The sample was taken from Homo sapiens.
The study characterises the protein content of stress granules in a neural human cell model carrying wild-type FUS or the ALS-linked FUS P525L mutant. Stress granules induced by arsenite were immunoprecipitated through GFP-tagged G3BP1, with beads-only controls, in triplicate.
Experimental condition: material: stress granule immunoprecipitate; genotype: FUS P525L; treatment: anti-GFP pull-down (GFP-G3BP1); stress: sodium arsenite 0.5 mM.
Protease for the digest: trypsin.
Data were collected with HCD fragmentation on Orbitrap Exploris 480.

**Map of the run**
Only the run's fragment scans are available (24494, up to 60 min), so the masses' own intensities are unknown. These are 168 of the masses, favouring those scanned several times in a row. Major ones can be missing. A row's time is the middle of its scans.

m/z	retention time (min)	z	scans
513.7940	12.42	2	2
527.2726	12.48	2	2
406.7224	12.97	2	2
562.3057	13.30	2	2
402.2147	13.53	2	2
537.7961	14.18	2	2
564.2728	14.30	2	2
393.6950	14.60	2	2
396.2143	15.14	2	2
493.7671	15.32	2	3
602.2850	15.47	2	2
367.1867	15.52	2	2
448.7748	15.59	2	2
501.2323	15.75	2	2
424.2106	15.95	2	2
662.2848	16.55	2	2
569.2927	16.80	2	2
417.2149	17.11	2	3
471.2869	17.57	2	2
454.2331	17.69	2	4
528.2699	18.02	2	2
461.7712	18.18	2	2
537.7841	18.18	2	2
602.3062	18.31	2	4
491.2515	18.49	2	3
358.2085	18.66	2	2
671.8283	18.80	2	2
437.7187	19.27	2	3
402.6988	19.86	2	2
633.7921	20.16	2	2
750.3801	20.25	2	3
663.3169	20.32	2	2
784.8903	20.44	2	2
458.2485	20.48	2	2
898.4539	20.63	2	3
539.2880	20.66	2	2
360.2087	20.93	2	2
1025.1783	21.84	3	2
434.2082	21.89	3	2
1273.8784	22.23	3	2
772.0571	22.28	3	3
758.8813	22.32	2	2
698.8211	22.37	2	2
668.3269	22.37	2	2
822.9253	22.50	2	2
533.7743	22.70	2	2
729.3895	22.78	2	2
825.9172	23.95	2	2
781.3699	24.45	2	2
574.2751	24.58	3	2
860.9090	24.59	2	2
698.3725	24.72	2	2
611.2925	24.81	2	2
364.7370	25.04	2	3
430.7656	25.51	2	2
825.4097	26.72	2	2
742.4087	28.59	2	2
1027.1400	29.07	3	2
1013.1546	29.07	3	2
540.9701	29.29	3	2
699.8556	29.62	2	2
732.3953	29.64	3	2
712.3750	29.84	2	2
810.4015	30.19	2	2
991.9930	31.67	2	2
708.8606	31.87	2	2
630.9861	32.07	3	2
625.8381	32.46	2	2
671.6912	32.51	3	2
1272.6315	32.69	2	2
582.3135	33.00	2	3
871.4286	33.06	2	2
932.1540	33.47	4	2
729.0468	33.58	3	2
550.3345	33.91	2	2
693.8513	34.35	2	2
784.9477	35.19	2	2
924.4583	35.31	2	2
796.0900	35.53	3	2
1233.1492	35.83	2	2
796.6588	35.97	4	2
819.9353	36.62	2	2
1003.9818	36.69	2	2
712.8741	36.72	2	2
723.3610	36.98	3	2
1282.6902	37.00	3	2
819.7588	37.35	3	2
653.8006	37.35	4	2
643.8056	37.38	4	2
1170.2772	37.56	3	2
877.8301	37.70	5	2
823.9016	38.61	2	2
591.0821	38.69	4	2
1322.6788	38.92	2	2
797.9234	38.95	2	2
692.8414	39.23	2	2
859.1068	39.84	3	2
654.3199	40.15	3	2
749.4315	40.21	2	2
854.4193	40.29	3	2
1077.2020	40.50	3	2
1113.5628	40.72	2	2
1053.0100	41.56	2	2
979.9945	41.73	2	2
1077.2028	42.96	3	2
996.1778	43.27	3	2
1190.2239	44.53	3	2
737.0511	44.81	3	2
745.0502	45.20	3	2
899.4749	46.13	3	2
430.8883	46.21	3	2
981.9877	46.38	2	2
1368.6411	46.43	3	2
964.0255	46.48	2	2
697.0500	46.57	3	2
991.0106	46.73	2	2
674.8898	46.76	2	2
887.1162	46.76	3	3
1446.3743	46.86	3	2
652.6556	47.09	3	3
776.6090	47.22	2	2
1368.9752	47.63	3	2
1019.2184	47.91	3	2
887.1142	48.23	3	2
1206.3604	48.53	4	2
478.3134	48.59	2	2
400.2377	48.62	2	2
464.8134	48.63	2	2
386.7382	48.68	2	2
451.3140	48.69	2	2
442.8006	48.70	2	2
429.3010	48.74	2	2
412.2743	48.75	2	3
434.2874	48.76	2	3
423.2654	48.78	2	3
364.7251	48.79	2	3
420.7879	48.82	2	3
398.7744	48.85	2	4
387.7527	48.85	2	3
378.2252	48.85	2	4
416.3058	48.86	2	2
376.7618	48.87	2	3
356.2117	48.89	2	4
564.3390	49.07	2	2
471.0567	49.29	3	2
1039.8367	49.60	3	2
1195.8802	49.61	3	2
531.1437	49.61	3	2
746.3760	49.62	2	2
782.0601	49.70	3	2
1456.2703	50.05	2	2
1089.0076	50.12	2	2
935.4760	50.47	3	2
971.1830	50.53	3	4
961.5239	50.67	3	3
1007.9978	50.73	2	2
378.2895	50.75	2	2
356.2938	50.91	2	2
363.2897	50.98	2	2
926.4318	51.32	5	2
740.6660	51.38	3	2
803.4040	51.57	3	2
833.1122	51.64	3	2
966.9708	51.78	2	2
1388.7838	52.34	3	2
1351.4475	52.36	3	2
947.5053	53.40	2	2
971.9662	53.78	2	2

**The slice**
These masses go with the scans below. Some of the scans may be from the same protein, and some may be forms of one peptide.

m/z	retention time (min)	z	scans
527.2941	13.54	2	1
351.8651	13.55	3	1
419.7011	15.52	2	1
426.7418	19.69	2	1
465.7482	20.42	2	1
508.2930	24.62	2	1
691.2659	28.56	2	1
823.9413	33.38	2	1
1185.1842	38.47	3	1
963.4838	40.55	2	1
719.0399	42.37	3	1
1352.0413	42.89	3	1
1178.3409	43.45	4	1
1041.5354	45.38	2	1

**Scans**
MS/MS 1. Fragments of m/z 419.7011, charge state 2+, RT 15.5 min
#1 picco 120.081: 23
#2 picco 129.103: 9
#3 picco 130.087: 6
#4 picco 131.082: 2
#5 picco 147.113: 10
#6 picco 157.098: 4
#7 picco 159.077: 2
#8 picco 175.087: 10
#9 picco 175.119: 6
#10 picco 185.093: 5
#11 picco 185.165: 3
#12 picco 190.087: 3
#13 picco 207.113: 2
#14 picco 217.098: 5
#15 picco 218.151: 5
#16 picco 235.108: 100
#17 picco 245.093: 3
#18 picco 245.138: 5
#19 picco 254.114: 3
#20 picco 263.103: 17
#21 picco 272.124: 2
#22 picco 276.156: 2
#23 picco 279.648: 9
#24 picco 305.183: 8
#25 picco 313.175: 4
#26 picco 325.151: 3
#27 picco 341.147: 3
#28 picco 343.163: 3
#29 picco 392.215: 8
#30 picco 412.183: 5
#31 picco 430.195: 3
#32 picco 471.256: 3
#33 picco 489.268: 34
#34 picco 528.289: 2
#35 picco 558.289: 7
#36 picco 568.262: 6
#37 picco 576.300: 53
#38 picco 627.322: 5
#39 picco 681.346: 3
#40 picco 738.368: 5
Top candidate: DFSPSSAK (high, 99%)
Peaks accounted for: {"120.081": "imm. F", "129.103": "y1-H2O", "130.087": "y1-NH3", "131.082": "int SA-CO", "147.113": "y1", "157.098": "int SP-CO", "159.077": "int SA", "185.093": "int SP", "218.151": "y2", "235.108": "a2", "245.093": "b2-H2O", "245.138": "y5++", "254.114": "int SPS-H2O", "263.103": "b2", "272.124": "int SPS", "279.648": "y6-H2O++", "305.183": "y3", "343.163": "int PSSA", "392.215": "y4", "471.256": "y5-H2O", "489.268": "y5", "558.289": "y6-H2O", "576.300": "y6"}

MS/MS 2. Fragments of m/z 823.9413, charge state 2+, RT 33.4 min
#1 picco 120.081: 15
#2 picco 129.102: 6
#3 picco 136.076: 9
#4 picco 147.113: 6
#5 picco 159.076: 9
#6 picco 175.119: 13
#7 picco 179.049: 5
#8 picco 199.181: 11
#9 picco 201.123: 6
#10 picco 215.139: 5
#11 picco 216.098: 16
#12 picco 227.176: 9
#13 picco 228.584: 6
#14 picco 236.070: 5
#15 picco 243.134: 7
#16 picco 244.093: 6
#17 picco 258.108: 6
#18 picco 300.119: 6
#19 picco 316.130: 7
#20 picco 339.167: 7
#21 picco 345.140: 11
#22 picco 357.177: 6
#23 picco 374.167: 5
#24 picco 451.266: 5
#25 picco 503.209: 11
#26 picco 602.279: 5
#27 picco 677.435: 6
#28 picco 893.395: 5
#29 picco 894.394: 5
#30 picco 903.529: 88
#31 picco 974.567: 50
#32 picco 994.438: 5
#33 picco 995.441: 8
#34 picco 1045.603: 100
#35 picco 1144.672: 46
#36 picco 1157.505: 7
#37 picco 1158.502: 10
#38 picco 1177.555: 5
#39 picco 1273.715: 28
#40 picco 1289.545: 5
Top candidate: ASSQEVAAPELLYLR (high, 99%)
Peaks accounted for: {"136.076": "imm. Y", "159.076": "b2", "175.119": "y1", "199.181": "int LL-CO", "215.139": "int EL-CO", "216.098": "int SQ", "227.176": "int LL", "243.134": "int EL", "258.108": "int QE", "339.167": "int QEV-H2O", "345.140": "int SQE", "357.177": "int QEV", "374.167": "b4", "451.266": "y3", "503.209": "b5", "602.279": "b6", "677.435": "y5", "903.529": "y7", "974.567": "y8", "1045.603": "y9", "1144.672": "y10", "1273.715": "y11"}

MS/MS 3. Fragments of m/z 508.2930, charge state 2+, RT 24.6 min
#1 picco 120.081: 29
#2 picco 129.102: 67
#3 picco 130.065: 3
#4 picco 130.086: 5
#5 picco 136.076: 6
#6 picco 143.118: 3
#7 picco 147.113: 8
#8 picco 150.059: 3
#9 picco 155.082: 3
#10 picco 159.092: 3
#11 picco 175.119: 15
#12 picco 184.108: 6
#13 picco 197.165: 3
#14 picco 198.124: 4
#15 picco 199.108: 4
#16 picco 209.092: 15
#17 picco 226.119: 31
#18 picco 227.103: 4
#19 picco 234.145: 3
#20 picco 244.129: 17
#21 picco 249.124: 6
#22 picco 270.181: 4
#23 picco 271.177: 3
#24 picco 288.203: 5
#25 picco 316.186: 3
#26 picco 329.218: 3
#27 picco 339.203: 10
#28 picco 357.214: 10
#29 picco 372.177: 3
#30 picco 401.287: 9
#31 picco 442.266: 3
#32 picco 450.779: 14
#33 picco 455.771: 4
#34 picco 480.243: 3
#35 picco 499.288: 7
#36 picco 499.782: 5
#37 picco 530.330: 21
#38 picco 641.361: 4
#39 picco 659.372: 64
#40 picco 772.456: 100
Top candidate: DKLEEILR (high, 98%)
Peaks accounted for: {"175.119": "y1", "226.119": "b2-H2O", "227.103": "b2-NH3", "244.129": "b2", "271.177": "y2-NH3", "288.203": "y2", "329.218": "a3", "339.203": "b3-H2O", "357.214": "b3", "372.177": "int LEE", "401.287": "y3", "442.266": "y7-NH3++", "450.779": "y7++", "499.288": "p-H2O++", "499.782": "p-NH3++", "530.330": "y4", "641.361": "y5-H2O", "659.372": "y5", "772.456": "y6"}

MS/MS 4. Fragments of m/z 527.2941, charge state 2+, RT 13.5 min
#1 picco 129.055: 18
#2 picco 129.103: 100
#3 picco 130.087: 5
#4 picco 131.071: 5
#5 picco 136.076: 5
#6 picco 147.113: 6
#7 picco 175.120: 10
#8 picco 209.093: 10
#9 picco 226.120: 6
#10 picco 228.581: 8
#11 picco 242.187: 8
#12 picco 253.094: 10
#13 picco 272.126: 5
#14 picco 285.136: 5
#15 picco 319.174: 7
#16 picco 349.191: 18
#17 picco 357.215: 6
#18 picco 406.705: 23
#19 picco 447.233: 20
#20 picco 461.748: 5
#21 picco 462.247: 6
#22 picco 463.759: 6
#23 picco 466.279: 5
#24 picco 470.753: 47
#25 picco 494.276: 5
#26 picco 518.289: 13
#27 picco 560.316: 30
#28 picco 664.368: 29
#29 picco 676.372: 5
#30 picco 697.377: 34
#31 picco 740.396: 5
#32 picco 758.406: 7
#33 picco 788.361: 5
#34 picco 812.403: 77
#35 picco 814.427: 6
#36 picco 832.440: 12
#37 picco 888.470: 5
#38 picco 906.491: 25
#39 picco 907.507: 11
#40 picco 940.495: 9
Top candidate: IKDHLQSGR (high, 99%)
Peaks accounted for: {"175.120": "y1", "242.187": "b2", "253.094": "int DH", "319.174": "y3", "349.191": "y6++", "357.215": "b3", "406.705": "y7++", "447.233": "y4", "461.748": "y8-H2O++", "466.279": "a4", "470.753": "y8++", "494.276": "b4", "518.289": "p-H2O++", "560.316": "y5", "697.377": "y6", "812.403": "y7", "940.495": "y8"}

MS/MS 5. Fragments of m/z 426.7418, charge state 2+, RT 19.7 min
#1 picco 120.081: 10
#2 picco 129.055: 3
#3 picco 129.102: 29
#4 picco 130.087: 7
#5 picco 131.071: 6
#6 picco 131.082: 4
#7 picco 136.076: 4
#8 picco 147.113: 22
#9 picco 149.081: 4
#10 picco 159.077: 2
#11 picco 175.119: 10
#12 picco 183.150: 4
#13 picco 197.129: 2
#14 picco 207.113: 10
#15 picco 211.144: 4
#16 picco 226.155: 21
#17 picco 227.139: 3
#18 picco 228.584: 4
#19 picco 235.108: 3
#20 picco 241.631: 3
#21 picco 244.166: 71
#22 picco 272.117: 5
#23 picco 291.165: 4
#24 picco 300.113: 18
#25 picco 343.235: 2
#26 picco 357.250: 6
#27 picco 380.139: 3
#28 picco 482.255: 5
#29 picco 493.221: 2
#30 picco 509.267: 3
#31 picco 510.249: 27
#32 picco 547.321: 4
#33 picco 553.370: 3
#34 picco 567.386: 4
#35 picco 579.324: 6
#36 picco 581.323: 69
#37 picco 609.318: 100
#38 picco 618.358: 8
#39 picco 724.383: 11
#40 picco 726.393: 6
Top candidate: C(pyrocam)RPLVPK (medium, 75%)
Peaks accounted for: {"129.102": "y1-H2O", "130.087": "y1-NH3", "147.113": "y1", "183.150": "int PL-CO", "197.129": "int VP", "211.144": "int PL", "226.155": "y2-H2O", "227.139": "y2-NH3", "244.166": "y2", "272.117": "a2", "300.113": "b2", "343.235": "y3", "380.139": "b3-NH3", "482.255": "a4", "493.221": "b4-NH3", "510.249": "b4", "553.370": "y5", "581.323": "a5", "609.318": "b5"}

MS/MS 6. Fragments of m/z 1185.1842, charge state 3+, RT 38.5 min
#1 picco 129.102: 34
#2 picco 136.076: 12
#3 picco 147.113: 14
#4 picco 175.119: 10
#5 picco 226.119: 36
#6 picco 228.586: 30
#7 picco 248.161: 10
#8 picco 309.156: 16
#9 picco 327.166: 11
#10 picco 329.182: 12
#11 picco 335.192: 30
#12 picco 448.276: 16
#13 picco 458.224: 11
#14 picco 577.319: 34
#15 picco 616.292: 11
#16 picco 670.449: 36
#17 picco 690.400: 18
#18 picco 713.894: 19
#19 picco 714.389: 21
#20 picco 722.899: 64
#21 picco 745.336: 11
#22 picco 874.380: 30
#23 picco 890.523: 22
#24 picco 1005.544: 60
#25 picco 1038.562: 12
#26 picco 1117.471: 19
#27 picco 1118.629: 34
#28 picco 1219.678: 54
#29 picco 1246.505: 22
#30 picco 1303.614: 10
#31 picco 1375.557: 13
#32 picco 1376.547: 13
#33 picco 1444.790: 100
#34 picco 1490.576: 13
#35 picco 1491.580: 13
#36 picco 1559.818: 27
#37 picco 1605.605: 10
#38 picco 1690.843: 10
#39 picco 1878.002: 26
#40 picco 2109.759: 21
Top candidate: KEAEGTEEGGEEEDDEEMDPQTIDSLIELSTK (high, 99%)
Peaks accounted for: {"129.102": "y1-H2O", "147.113": "y1", "226.119": "int PQ", "248.161": "y2", "309.156": "int PQT-H2O", "327.166": "int PQT", "329.182": "b3", "335.192": "y3", "448.276": "y4", "458.224": "b4", "577.319": "y5", "616.292": "b6", "690.400": "y6", "713.894": "y13-H2O++", "714.389": "y13-NH3++", "722.899": "y13++", "745.336": "b7", "874.380": "b8", "890.523": "y8", "1005.544": "y9", "1117.471": "b11", "1118.629": "y10", "1219.678": "y11", "1246.505": "b12", "1375.557": "b13", "1444.790": "y13", "1490.576": "b14", "1491.580": "b14 isotope", "1559.818": "y14", "1605.605": "b15", "1690.843": "y15", "2109.759": "b19"}

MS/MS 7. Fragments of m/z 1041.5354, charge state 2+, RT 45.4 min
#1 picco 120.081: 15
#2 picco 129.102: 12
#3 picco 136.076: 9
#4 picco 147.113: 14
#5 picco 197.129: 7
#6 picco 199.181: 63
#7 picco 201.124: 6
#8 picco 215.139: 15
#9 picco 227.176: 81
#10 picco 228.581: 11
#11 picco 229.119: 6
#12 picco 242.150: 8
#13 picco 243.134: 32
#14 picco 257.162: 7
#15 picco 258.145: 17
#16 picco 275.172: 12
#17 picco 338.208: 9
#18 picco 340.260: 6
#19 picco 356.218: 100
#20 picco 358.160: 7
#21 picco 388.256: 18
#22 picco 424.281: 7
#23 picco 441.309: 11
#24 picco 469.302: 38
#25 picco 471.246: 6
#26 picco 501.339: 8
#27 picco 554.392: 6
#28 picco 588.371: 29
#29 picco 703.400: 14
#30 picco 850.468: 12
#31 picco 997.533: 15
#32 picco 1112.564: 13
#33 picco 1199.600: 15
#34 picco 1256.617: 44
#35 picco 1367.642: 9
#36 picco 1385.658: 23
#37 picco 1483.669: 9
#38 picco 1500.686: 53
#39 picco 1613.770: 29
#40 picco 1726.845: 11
Top candidate: LLELLDEGSDFFDSLLQK (high, 99%)
Peaks accounted for: {"120.081": "imm. F", "129.102": "y1-H2O", "147.113": "y1", "199.181": "a2", "201.124": "int SL", "215.139": "int LE-CO", "227.176": "b2", "229.119": "int LD", "242.150": "int LQ", "243.134": "int LE", "257.162": "y2-H2O", "258.145": "y2-NH3", "275.172": "y2", "338.208": "b3-H2O", "356.218": "b3", "358.160": "int LDE", "388.256": "y3", "441.309": "a4", "469.302": "b4", "471.246": "int ELLD", "501.339": "y4", "588.371": "y5", "703.400": "y6", "850.468": "y7", "997.533": "y8", "1112.564": "y9", "1199.600": "y10", "1256.617": "y11", "1367.642": "y12-H2O", "1385.658": "y12", "1483.669": "y13-NH3", "1500.686": "y13", "1613.770": "y14", "1726.845": "y15"}

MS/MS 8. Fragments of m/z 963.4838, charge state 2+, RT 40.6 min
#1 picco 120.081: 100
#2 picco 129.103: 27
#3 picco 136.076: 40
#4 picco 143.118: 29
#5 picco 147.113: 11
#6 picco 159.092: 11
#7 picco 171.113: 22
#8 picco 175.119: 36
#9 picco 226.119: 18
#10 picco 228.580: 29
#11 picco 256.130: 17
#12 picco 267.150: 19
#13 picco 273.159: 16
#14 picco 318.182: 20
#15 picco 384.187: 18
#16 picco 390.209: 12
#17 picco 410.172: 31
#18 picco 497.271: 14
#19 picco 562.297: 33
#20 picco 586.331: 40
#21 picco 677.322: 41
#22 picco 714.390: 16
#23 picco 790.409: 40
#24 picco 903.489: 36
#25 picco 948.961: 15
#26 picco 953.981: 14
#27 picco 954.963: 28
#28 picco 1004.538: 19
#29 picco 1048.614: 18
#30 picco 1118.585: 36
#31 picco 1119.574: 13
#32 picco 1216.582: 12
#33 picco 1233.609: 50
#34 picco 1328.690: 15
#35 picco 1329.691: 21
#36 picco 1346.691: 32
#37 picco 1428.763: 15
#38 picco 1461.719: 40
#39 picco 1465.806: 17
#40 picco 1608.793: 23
Top candidate: AVFFDLDNTLIDTAGASR (high, 99%)
Peaks accounted for: {"120.081": "imm. F", "143.118": "a2", "171.113": "b2", "175.119": "y1", "318.182": "b3", "390.209": "y4", "410.172": "int FFD", "562.297": "y6", "677.322": "y7", "790.409": "y8", "903.489": "y9", "1004.538": "y10", "1118.585": "y11", "1216.582": "y12-NH3", "1233.609": "y12", "1328.690": "y13-H2O", "1329.691": "y13-H2O isotope", "1346.691": "y13", "1461.719": "y14", "1608.793": "y15"}

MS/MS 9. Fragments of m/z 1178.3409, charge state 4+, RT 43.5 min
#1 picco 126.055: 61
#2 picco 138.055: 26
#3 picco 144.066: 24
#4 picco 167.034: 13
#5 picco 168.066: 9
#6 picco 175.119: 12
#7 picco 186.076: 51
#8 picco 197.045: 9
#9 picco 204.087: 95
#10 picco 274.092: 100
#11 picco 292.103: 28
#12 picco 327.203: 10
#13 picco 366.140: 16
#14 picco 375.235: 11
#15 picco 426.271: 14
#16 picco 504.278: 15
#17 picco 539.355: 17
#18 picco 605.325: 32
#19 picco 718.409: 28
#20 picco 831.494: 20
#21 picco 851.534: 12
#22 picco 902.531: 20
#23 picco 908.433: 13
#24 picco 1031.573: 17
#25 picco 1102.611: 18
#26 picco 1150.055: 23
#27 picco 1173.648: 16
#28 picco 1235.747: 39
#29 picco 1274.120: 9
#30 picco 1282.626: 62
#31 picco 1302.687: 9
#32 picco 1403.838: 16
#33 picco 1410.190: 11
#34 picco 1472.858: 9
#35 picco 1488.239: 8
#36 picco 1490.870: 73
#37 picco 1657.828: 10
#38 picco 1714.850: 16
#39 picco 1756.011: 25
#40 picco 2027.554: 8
Top candidate: ALAAVLLQALDRPASPPAPSGSQQGPEEEAAEALLTETVR with O-linked sugar of composition HexNAc1Hex1NeuAc1 (+656.228 Da); the site is not settled (fairly high, 90%)
Peaks accounted for: {"138.055": "oxonium HexNAc fragment", "144.066": "oxonium HexNAc fragment", "168.066": "oxonium HexNAc-2H2O", "175.119": "y1", "186.076": "oxonium HexNAc-H2O", "204.087": "oxonium HexNAc", "274.092": "oxonium NeuAc-H2O", "292.103": "oxonium NeuAc", "327.203": "b4", "366.140": "oxonium HexHexNAc", "375.235": "y3", "426.271": "b5", "504.278": "y4", "539.355": "b6", "605.325": "y5", "718.409": "y6", "831.494": "y7", "851.534": "b9", "902.531": "y8", "1031.573": "y9", "1102.611": "y10", "1150.055": "y22++", "1173.648": "y11", "1235.747": "b12", "1274.120": "y25-NH3++", "1282.626": "y25++", "1302.687": "y12", "1403.838": "b14", "1410.190": "y28++", "1472.858": "b15-H2O", "1488.239": "y29++", "1490.870": "b15", "1657.828": "y15", "1714.850": "y16", "1756.011": "b18", "2027.554": "Y0++"}

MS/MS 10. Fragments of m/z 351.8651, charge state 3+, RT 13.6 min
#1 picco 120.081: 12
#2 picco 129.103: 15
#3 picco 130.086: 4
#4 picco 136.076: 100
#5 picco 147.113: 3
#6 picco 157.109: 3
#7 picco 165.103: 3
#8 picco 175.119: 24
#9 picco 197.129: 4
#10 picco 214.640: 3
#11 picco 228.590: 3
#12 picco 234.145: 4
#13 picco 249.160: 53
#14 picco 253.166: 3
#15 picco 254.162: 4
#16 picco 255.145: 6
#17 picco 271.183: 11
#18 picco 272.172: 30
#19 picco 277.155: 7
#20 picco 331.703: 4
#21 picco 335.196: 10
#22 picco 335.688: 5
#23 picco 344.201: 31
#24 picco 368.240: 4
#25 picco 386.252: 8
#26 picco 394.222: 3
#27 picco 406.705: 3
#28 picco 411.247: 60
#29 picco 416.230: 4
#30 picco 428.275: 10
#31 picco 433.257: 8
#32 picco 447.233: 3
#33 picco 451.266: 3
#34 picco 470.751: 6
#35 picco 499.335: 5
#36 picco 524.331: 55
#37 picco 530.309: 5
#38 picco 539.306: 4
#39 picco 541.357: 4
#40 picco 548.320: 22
The same neutral mass as scan 4, in a different charge state and at about the same time. Shared peaks include scan 4's y1, y4, y7++ and y8++.
Top candidate: IKDHLQSGR (fairly high, 90%)
Peaks accounted for: {"157.109": "y1-H2O", "175.119": "y1", "406.705": "y7++", "447.233": "y4", "470.751": "y8++"}

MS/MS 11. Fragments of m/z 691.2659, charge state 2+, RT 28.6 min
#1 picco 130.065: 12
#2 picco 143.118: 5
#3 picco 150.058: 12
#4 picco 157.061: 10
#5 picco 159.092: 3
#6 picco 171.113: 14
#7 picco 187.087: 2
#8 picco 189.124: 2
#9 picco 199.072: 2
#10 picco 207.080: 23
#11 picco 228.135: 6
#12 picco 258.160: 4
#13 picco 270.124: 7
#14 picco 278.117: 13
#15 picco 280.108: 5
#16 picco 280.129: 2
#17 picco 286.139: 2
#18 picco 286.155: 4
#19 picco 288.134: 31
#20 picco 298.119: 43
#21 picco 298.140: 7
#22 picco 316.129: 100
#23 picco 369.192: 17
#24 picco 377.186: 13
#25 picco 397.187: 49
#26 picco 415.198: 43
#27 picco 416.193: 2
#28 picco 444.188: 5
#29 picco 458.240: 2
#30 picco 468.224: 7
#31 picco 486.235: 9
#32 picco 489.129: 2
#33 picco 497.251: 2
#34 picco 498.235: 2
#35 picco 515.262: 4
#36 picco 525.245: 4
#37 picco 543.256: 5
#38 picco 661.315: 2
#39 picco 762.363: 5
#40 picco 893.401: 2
Top candidate: C(pyrocam)TEDMTEDELR (very low, 35%)
Peaks accounted for: {"489.129": "b4", "661.315": "y5", "762.363": "y6", "893.401": "y7"}

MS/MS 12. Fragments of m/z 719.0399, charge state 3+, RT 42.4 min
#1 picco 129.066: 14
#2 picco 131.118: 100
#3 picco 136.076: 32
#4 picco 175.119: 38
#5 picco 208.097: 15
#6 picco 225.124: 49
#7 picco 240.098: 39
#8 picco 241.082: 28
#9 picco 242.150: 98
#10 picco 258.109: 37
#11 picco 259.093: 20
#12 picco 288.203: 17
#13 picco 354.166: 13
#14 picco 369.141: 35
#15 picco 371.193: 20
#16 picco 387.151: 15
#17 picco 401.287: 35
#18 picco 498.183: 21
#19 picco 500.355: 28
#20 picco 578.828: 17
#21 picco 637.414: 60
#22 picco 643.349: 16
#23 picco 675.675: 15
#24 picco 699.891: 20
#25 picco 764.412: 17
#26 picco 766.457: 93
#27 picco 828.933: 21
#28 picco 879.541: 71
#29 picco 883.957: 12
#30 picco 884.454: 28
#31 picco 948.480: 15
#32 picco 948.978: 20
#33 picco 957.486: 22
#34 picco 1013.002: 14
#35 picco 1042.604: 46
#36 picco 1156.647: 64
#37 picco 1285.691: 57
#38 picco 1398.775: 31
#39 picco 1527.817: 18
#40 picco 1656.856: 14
Top candidate: LQEQEELENYIEHVLLR (high, 99%)
Peaks accounted for: {"136.076": "imm. Y", "175.119": "y1", "225.124": "b2-NH3", "240.098": "int QE-H2O", "241.082": "int EE-H2O", "242.150": "b2", "258.109": "int QE", "259.093": "int EE", "288.203": "y2", "354.166": "b3-NH3", "369.141": "int EQE-H2O", "371.193": "b3", "387.151": "int EQE", "401.287": "y3", "500.355": "y4", "578.828": "y9++", "637.414": "y5", "643.349": "y10++", "699.891": "y11++", "764.412": "y12++", "766.457": "y6", "828.933": "y13++", "879.541": "y7", "883.957": "y14-H2O++", "884.454": "y14-NH3++", "948.480": "y15-H2O++", "948.978": "y15-NH3++", "957.486": "y15++", "1013.002": "y16-NH3++", "1042.604": "y8", "1156.647": "y9", "1285.691": "y10", "1398.775": "y11", "1527.817": "y12", "1656.856": "y13"}

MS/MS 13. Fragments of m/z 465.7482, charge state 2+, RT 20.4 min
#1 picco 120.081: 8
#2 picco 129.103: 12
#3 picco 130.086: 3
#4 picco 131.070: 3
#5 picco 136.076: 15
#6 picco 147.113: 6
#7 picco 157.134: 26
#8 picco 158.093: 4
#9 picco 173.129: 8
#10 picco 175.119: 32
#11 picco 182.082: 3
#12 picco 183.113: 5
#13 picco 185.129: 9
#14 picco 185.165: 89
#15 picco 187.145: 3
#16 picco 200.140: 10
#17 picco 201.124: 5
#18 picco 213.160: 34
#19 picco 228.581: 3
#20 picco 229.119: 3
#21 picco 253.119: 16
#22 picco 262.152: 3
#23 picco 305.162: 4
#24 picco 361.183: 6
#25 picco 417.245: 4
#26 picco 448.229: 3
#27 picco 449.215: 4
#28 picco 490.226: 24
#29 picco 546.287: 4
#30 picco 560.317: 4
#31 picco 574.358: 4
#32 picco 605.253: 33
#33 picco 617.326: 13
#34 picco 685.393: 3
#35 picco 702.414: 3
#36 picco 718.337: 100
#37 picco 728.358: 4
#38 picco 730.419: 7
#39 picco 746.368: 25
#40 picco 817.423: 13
Top candidate: ALEAELER (high, 99%)
Peaks accounted for: {"157.134": "a2", "158.093": "y1-NH3", "175.119": "y1", "185.129": "b2", "417.245": "y3", "546.287": "y4", "617.326": "y5", "728.358": "y6-H2O", "746.368": "y6"}

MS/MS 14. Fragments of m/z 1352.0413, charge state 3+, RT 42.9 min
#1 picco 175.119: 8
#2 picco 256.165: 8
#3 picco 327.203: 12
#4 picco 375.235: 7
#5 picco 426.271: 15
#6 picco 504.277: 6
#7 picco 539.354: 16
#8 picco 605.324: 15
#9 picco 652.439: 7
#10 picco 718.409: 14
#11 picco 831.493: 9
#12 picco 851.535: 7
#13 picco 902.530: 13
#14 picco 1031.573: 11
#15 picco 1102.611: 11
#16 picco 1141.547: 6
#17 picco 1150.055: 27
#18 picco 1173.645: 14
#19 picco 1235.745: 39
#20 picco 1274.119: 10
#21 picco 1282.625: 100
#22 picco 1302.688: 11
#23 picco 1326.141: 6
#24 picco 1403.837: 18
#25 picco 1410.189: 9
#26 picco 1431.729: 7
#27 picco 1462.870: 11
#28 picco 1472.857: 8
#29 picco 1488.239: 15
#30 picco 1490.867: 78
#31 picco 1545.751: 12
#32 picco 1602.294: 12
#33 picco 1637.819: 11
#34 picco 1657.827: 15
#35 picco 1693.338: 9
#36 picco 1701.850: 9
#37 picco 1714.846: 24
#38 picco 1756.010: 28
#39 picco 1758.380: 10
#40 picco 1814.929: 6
Top candidate: ALAAVLLQALDRPASPPAPSGSQQGPEEEAAEALLTETVR (high, 99%)
Peaks accounted for: {"175.119": "y1", "256.165": "b3", "327.203": "b4", "375.235": "y3", "426.271": "b5", "504.277": "y4", "539.354": "b6", "605.324": "y5", "652.439": "b7", "718.409": "y6", "831.493": "y7", "851.535": "b9", "902.530": "y8", "1031.573": "y9", "1102.611": "y10", "1141.547": "y22-NH3++", "1150.055": "y22++", "1173.645": "y11", "1235.745": "b12", "1274.119": "y25-NH3++", "1282.625": "y25++", "1302.688": "y12", "1326.141": "y26++", "1403.837": "b14", "1410.189": "y28++", "1431.729": "y13", "1462.870": "a15", "1472.857": "b15-H2O", "1488.239": "y29++", "1490.867": "b15", "1545.751": "y30++", "1602.294": "y31++", "1637.819": "y32++", "1657.827": "y15", "1693.338": "y33-NH3++", "1701.850": "y33++", "1714.846": "y16", "1756.010": "b18", "1758.380": "y34++", "1814.929": "y35++"}

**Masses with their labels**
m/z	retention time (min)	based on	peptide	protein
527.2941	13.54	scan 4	IKDHLQSGR	DDX50
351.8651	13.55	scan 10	IKDHLQSGR	DDX50
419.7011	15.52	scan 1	DFSPSSAK	VGF
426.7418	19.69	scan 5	C(pyrocam)RPLVPK (uncertain)	KIF4A (or a close relative), if the peptide is right
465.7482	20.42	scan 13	ALEAELER	CEP89
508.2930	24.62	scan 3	DKLEEILR	U2SURP (or a close relative)
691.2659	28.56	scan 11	C(pyrocam)TEDMTEDELR (only a guess)	TARDBP, if the peptide is right
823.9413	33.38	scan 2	ASSQEVAAPELLYLR	CEP89
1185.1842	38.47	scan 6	KEAEGTEEGGEEEDDEEMDPQTIDSLIELSTK	VGF
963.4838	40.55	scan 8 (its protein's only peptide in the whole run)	AVFFDLDNTLIDTAGASR	NANP (rests on one peptide)
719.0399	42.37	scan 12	LQEQEELENYIEHVLLR	VGF
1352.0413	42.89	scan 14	ALAAVLLQALDRPASPPAPSGSQQGPEEEAAEALLTETVR	VGF
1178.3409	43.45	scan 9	ALAAVLLQALDRPASPPAPSGSQQGPEEEAAEALLTETVR with O-linked sugar of composition HexNAc1Hex1NeuAc1 (+656.228 Da); the site is not settled	VGF
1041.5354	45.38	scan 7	LLELLDEGSDFFDSLLQK	SMG6

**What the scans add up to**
- Scans 1, 6, 9, 12 and 14: 4 peptides of Neurosecretory protein VGF (VGF, O15240). These scans cover residues 81-120, 168-175, 430-461 and 597-613 of its 615 residues.
- Scans 2 and 13: 2 peptides of Centrosomal protein of 89 kDa (CEP89, Q96ST8). These scans cover residues 291-305 and 565-572 of its 783 residues.